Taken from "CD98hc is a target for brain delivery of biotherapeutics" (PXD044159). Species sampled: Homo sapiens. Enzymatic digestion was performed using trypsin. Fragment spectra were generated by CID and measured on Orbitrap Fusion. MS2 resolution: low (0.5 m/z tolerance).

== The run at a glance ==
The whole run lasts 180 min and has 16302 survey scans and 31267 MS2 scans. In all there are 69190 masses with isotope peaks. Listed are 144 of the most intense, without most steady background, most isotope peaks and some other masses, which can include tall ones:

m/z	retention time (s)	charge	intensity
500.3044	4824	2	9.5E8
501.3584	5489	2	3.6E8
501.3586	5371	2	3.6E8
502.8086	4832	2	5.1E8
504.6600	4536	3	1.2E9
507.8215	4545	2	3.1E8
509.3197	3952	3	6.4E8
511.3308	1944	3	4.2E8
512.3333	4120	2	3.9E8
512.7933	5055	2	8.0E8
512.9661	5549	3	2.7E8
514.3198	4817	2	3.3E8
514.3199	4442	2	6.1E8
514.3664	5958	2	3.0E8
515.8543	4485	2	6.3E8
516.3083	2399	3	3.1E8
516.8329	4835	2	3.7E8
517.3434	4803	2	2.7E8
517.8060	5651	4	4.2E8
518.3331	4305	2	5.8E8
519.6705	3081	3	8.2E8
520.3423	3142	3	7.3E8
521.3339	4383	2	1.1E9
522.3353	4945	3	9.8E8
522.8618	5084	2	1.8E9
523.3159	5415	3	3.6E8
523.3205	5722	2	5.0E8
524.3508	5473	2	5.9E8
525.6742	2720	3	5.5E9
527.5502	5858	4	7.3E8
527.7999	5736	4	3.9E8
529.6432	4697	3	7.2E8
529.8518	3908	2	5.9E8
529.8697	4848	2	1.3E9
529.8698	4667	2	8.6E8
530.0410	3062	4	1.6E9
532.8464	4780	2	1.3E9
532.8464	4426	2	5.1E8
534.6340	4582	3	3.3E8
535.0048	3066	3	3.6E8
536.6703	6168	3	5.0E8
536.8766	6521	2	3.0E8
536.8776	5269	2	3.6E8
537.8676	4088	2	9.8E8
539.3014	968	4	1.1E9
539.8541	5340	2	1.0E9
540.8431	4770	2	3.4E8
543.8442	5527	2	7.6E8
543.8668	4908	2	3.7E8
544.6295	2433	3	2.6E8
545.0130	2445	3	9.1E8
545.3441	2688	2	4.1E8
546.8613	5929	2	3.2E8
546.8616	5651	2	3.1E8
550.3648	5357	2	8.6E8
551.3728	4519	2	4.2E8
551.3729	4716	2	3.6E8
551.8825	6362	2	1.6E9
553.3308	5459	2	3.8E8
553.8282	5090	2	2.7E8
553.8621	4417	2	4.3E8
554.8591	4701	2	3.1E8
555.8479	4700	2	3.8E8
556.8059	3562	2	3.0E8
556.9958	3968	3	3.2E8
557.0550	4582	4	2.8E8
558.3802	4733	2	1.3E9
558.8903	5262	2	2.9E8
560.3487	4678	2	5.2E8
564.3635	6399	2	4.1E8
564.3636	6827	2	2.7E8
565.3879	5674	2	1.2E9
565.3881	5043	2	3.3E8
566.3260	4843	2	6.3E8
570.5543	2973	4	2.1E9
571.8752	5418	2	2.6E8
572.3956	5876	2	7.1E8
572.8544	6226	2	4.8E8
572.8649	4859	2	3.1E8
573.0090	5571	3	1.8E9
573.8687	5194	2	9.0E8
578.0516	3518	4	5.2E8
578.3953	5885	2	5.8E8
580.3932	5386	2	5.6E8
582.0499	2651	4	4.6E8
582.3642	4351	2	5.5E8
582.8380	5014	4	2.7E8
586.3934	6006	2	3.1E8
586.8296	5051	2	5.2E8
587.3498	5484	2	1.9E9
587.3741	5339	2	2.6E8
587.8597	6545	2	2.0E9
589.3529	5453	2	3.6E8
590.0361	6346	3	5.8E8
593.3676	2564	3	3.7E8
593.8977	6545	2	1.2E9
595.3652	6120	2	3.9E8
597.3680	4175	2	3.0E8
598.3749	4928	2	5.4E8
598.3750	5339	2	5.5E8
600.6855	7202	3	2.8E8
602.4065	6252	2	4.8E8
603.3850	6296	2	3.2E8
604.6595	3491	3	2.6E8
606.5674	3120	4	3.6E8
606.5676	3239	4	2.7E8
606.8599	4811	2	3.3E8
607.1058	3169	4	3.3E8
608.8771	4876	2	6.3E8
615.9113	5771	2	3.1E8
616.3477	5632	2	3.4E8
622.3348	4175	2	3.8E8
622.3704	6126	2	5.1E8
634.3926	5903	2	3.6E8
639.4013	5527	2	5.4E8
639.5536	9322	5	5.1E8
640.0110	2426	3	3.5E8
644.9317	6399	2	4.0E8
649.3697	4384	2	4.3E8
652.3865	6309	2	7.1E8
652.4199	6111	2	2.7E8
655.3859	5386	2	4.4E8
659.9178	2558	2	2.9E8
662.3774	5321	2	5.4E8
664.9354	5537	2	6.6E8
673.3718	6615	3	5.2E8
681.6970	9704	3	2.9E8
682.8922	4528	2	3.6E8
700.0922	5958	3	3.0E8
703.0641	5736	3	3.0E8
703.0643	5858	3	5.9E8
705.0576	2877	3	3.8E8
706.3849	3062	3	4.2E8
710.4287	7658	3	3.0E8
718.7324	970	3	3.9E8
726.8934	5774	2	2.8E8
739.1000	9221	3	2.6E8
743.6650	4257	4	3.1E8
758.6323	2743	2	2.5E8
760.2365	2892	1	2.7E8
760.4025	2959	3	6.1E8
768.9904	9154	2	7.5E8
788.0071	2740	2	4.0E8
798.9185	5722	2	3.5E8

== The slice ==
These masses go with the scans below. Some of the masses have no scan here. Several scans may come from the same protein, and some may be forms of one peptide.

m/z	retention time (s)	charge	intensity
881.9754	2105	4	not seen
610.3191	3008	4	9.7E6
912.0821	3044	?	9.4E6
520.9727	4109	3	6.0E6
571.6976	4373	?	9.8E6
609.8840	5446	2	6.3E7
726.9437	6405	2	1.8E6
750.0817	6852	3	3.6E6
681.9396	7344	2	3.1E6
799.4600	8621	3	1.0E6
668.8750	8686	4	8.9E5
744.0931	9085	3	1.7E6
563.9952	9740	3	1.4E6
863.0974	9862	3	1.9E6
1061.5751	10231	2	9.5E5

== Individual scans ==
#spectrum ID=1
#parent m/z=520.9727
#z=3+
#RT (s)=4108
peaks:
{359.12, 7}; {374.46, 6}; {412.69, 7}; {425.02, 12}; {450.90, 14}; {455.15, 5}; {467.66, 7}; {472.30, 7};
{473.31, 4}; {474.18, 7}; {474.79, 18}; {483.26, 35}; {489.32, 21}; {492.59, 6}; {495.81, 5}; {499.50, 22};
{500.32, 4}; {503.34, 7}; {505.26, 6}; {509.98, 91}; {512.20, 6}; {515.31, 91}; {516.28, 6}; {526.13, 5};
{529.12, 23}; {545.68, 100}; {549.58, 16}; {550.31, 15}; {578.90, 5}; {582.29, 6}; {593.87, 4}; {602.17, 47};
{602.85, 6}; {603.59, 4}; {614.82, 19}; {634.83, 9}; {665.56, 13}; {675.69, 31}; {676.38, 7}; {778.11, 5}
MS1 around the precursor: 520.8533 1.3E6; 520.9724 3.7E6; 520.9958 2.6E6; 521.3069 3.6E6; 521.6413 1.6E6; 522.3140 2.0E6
Candidate peptides:
  NPFLAAVTTNRK[TMT6plex] (99%)
Protein: NADPH--cytochrome P450 reductase (POR, P16435)
Annotation:
- y5++, 425.02
- y6++, 474.79
- y7++, 509.98
- y8++, 545.68
- y9++, 602.17
- y10++, 675.69
- y10+++, 450.90
- y11+++, 483.26
- b3, 359.12
- b4, 472.30

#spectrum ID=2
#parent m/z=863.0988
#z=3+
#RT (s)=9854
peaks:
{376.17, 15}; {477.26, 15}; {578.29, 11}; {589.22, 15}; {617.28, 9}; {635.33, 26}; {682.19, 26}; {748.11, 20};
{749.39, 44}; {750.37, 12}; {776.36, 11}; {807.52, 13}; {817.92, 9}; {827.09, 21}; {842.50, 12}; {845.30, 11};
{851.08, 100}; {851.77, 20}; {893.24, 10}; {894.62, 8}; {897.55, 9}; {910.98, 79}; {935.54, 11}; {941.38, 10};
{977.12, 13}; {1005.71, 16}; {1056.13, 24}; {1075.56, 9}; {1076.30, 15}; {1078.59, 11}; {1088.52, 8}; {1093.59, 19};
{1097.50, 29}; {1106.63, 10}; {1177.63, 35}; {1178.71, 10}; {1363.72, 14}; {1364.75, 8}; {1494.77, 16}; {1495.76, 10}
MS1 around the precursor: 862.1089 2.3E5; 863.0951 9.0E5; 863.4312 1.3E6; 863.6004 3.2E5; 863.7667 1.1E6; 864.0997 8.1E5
Candidate peptides:
  [TMT6plex]-LGQGC[Carbamidomethyl]FGEVWMGTWNGTTK[TMT6plex] (99%)
Protein: Tyrosine-protein kinase Yes (YES1, P07947)
Annotation:
- y1, 376.17
- y2, 477.26
- y3, 578.29
- y4, 635.33
- y5, 749.39
- y6, 935.54
- y8, 1093.59
- b8, 1078.59
- b9, 1177.63
- b9++, 589.22
- b10, 1363.72
- b10++, 682.19
- b11, 1494.77
- b11++, 748.11
- b12++, 776.36
- b13++, 827.09
- b15++, 977.12
- b16++, 1005.71
- b17++, 1056.13
- b18++, 1106.63
- y8-H2O, 1075.56
- b13-H2O++, 817.92
- b14-H2O++, 910.98
- b18-H2O++, 1097.50
- y5 13C, 750.37
- b9 13C, 1178.71
- b10 13C, 1364.75
- b11 13C, 1495.76

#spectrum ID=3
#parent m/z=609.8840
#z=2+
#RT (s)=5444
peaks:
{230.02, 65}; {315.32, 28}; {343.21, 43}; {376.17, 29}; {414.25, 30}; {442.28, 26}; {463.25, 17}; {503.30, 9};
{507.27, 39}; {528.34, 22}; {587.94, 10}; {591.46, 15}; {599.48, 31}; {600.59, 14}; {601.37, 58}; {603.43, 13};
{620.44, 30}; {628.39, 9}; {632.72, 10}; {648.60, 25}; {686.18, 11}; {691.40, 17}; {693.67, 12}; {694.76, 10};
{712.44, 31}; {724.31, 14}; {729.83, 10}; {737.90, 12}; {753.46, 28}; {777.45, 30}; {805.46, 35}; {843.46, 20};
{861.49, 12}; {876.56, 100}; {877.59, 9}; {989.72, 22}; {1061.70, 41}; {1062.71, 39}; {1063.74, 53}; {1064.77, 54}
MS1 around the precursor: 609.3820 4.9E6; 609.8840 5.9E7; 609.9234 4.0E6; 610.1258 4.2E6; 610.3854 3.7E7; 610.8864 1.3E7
Candidate peptides:
  [TMT6plex]-IANAIMK[TMT6plex] (99%)
Protein: Fumarate hydratase, mitochondrial (FH, P07954)
Annotation:
- y1, 376.17
- y2, 507.27
- y3, 620.44
- y4, 691.40
- y5, 805.46
- y6, 876.56
- b1, 343.21
- b2, 414.25
- b3, 528.34
- b4, 599.48
- b5, 712.44
- b6, 843.46
- y3-NH3, 603.43
- a1, 315.32
- b4 13C, 600.59
- y6 13C, 877.59

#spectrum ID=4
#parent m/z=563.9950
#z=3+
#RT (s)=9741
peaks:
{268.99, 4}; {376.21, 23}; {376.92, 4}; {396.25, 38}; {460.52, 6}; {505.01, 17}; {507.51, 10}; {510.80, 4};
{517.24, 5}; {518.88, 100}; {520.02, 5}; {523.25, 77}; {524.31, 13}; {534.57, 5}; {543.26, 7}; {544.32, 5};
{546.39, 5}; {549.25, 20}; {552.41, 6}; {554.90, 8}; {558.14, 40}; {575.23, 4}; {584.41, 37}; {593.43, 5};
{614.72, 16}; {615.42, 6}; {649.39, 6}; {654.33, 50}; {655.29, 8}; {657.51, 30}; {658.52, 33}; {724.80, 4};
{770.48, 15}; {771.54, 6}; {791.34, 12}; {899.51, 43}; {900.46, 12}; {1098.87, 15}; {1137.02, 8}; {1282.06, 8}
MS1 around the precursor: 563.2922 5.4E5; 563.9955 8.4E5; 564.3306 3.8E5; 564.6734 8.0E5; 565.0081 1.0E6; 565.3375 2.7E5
Candidate peptides:
  [TMT6plex]-SVAGILEHMFK[TMT6plex] (99%)
Protein: NAD(+) hydrolase SARM1 (SARM1, Q6SZW1)
Annotation:
- y1, 376.21
- y2, 523.25
- y3, 654.33
- y4, 791.34
- y4++, 396.25
- y6++, 517.24
- b4, 544.32
- b6, 770.48
- b7, 899.51
- b8++, 518.88
- b9++, 584.41
- y8-H2O++, 593.43
- b9-H2O++, 575.23
- b5 or b10++, 657.51
- prec-H2O+++, 558.14
- y2 13C, 524.31
- y3 13C, 655.29
- b6 13C, 771.54
- b7 13C, 900.46

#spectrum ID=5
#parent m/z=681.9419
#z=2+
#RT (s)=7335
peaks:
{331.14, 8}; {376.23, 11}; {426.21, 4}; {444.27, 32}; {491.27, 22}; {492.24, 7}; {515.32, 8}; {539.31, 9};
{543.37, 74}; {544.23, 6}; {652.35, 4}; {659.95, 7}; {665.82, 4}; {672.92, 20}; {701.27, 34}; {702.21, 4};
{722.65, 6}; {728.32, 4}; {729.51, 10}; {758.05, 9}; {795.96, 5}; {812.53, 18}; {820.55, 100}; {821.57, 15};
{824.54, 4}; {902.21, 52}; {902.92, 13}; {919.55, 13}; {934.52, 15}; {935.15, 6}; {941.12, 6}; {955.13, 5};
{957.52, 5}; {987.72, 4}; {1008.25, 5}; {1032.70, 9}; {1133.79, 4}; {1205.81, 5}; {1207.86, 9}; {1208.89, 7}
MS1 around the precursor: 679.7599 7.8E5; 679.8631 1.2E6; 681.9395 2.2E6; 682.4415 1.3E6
Candidate peptides:
  [TMT6plex]-TLVPALYK[TMT6plex] (99%)
Protein: Hyccin 2 (HYCC2, Q8IXS8)
Annotation:
- y1, 376.23
- y2, 539.31
- y3, 652.35
- y5, 820.55
- y6, 919.55
- y7, 1032.70
- b1, 331.14
- b2, 444.27
- b3, 543.37
- b6, 824.54
- b7, 987.72
- b2-H2O, 426.21
- a3, 515.32
- prec-H2O++, 672.92
- b3 13C, 544.23
- y5 13C, 821.57

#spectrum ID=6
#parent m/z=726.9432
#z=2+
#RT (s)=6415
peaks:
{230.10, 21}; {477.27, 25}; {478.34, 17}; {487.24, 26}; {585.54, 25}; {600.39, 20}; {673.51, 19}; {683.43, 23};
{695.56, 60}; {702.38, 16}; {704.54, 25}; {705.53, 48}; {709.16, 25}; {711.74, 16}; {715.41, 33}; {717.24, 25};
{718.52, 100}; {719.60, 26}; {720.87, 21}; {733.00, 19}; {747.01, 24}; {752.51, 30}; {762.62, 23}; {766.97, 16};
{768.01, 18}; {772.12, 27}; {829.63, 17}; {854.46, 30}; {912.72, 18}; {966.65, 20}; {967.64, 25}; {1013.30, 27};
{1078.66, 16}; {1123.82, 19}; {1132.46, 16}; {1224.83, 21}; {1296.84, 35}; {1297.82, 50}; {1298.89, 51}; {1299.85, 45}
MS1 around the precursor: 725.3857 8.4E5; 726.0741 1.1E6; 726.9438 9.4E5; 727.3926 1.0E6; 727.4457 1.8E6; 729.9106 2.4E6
Candidate peptides:
  [TMT6plex]-TGVLTQFTK[TMT6plex] (98%)
Protein: Protocadherin Fat 2 (FAT2, Q9NYQ8)
Annotation:
- y2, 477.27
- y4, 752.51
- y6, 966.65
- b3, 487.24
- b4, 600.39
- b6, 829.63
- b5-H2O, 683.43

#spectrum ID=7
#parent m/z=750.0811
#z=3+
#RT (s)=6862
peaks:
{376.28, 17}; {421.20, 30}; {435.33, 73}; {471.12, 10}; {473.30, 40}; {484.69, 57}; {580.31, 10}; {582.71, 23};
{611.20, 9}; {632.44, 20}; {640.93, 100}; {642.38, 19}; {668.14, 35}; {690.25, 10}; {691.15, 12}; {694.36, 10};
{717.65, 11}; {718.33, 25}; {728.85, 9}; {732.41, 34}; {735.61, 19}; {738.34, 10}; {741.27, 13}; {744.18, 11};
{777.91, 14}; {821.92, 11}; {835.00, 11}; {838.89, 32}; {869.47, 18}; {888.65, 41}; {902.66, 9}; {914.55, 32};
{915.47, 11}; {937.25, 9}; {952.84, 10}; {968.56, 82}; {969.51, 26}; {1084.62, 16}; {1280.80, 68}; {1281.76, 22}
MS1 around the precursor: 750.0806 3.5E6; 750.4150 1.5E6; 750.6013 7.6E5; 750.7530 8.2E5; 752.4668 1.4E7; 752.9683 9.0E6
Candidate peptides:
  [TMT6plex]-VTMNGHVPVGLYGNGFK[TMT6plex] (99%)
Protein: MORC family CW-type zinc finger protein 3 (MORC3, Q14149)
Annotation:
- y1, 376.28
- y3, 580.31
- y4, 694.36
- y6, 914.55
- y8, 1084.62
- y10, 1280.80
- y10++, 640.93
- y11++, 690.25
- b5, 732.41
- b6, 869.47
- b6++, 435.33
- b7, 968.56
- b7++, 484.69
- b9++, 582.71
- b10++, 611.20
- b11++, 668.14
- b13++, 777.91
- b14++, 835.00
- b16++, 937.25
- prec-H2O+++, 744.18
- y6 13C, 915.47
- b7 13C, 969.51
- y10 13C, 1281.76

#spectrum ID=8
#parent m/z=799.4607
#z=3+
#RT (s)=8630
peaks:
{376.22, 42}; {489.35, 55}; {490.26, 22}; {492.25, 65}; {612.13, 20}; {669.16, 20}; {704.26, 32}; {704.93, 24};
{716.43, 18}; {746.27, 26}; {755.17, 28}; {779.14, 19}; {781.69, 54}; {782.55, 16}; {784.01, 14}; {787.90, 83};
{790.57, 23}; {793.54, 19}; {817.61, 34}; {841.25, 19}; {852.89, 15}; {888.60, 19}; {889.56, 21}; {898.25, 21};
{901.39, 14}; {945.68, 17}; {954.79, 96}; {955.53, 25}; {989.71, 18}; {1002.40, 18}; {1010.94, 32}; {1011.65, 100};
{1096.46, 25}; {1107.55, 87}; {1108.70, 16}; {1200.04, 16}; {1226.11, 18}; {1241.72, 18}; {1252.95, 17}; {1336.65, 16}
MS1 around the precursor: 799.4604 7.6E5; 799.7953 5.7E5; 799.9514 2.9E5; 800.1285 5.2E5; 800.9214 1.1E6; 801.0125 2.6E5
Candidate peptides:
  [TMT6plex]-HLVGLWTADNATATNLLK[TMT6plex] (99%)
Protein: DnaJ homolog subfamily C member 13 (DNAJC13, O75165)
Annotation:
- y1, 376.22
- y2, 489.35
- y4, 716.43
- y5, 817.61
- y6, 888.60
- y7, 989.71
- b8, 1107.55
- b9++, 612.13
- b10, 1336.65
- b10++, 669.16
- b11++, 704.26
- b12++, 755.17
- b13++, 790.57
- b14++, 841.25
- b15++, 898.25
- b16++, 954.79
- b17++, 1010.94
- b13-H2O++, 781.69
- b16-H2O++, 945.68
- prec-H2O+++, 793.54
- y2 13C, 490.26
- b8 13C, 1108.70

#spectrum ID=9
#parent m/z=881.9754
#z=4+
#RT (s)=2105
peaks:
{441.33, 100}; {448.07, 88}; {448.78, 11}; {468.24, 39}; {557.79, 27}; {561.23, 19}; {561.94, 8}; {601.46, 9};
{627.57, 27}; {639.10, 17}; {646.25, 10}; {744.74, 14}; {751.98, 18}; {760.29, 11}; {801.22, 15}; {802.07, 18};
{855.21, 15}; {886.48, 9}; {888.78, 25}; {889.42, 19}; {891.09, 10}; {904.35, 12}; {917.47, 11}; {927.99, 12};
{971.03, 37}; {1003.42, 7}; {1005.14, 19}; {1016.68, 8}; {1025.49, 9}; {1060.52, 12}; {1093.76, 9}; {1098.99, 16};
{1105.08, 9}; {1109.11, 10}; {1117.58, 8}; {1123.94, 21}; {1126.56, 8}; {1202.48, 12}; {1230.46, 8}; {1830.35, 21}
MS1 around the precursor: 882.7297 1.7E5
Candidate peptides: unknown

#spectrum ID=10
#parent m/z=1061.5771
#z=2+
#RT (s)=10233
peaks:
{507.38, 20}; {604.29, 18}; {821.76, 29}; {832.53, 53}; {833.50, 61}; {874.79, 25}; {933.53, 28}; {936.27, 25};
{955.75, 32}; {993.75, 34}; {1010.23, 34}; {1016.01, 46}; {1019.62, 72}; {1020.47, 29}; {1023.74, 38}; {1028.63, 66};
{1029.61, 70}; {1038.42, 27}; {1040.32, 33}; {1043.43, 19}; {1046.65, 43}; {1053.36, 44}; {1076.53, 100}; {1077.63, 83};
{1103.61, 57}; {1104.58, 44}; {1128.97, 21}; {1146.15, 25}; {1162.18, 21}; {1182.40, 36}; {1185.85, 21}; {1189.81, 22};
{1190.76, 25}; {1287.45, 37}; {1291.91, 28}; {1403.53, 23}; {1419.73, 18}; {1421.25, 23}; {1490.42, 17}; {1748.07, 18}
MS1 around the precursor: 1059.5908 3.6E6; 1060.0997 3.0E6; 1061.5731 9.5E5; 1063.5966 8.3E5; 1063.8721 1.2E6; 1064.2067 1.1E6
Candidate peptides:
  [TMT6plex]-AMASLETIGPLMNGMK[TMT6plex] (90%)
Protein: DnaJ homolog subfamily C member 13 (DNAJC13, O75165)
Annotation:
- y2, 507.38
- y7, 1019.62
- y8, 1076.53
- y9, 1189.81
- y11, 1419.73
- b6, 832.53
- b7, 933.53
- b8, 1046.65
- b9, 1103.61
- b8-H2O, 1028.63
- y7 13C, 1020.47
- y8 13C, 1077.63
- b9 13C, 1104.58

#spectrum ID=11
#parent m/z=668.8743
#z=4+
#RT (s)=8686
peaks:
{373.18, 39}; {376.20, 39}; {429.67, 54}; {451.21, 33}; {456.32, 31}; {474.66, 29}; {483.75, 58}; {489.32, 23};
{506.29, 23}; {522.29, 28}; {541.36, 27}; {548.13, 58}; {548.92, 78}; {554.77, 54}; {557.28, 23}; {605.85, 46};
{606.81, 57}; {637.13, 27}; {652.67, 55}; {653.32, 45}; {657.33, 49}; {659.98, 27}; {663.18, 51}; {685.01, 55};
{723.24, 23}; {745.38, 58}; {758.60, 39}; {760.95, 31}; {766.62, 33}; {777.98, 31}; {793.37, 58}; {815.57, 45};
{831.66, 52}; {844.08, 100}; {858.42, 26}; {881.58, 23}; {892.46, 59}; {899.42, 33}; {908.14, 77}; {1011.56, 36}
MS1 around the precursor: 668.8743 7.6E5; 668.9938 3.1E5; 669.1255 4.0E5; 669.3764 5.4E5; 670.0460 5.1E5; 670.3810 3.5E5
Candidate peptides:
  [TMT6plex]-C[Carbamidomethyl]QNILQGNFK[TMT6plex]PDFYLK[TMT6plex] (99%)
Protein: Cytokine-like nuclear factor N-PAC (GLYR1, Q49A26)
Annotation:
- y1, 376.20
- y2, 489.32
- y6, 1011.56
- y8++, 758.60
- y9++, 815.57
- y10++, 844.08
- y11++, 908.14
- y11+++, 605.85
- b4, 745.38
- b5, 858.42
- b7++, 522.29
- b9++, 653.32
- b10++, 831.66
- y6++ or y8+++, 506.29

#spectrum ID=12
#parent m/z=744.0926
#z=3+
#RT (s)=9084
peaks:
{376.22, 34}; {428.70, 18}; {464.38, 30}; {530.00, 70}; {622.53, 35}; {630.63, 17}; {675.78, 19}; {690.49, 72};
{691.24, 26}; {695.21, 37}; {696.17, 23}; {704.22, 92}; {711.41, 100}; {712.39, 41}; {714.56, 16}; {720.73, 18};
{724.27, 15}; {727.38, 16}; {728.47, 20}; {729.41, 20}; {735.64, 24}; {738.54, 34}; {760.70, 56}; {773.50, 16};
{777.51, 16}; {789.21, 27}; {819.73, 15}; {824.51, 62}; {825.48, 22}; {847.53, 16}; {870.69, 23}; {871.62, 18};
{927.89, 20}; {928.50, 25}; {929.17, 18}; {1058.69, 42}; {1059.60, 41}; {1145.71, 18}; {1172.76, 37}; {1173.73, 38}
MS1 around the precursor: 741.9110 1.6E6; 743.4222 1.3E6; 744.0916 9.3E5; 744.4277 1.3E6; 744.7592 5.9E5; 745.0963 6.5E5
Candidate peptides:
  [TMT6plex]-SLMLVTALNPHIGYDK[TMT6plex] (99%)
Protein: Fumarate hydratase, mitochondrial (FH, P07954)
Annotation:
- y1, 376.22
- y4, 711.41
- y5, 824.51
- y11++, 729.41
- b5, 773.50
- b8++, 530.00
- b9, 1172.76
- b11++, 704.22
- b12++, 760.70
- b13++, 789.21
- b14++, 870.69
- b15++, 928.50
- y7 or b8, 1058.69
- y4 13C, 712.39
- y5 13C, 825.48

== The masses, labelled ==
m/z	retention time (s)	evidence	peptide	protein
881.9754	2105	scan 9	no label	-
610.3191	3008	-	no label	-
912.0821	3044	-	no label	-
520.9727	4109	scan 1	NPFLAAVTTNRK[TMT6plex]	POR
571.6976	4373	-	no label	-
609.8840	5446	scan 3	[TMT6plex]-IANAIMK[TMT6plex]	FH
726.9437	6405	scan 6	[TMT6plex]-TGVLTQFTK[TMT6plex]	FAT2
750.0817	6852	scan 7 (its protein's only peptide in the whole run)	[TMT6plex]-VTMNGHVPVGLYGNGFK[TMT6plex]	MORC3 (rests on one peptide)
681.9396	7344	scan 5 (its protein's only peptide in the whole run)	[TMT6plex]-TLVPALYK[TMT6plex]	HYCC2 (rests on one peptide)
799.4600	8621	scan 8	[TMT6plex]-HLVGLWTADNATATNLLK[TMT6plex]	DNAJC13
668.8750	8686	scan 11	[TMT6plex]-C[Carbamidomethyl]QNILQGNFK[TMT6plex]PDFYLK[TMT6plex]	GLYR1
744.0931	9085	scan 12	[TMT6plex]-SLMLVTALNPHIGYDK[TMT6plex]	FH
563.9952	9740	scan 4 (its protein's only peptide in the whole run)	[TMT6plex]-SVAGILEHMFK[TMT6plex]	SARM1 (rests on one peptide)
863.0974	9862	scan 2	[TMT6plex]-LGQGC[Carbamidomethyl]FGEVWMGTWNGTTK[TMT6plex]	YES1
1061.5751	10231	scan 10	[TMT6plex]-AMASLETIGPLMNGMK[TMT6plex]	DNAJC13

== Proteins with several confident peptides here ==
- Scans 3 and 12: 2 peptides of Fumarate hydratase, mitochondrial (FH, P07954). These scans cover residues 116-122 and 452-467 of its 510 residues.
- Scans 8 and 10: 2 peptides of DnaJ homolog subfamily C member 13 (DNAJC13, O75165). These scans cover residues 636-653 and 2085-2100 of its 2243 residues.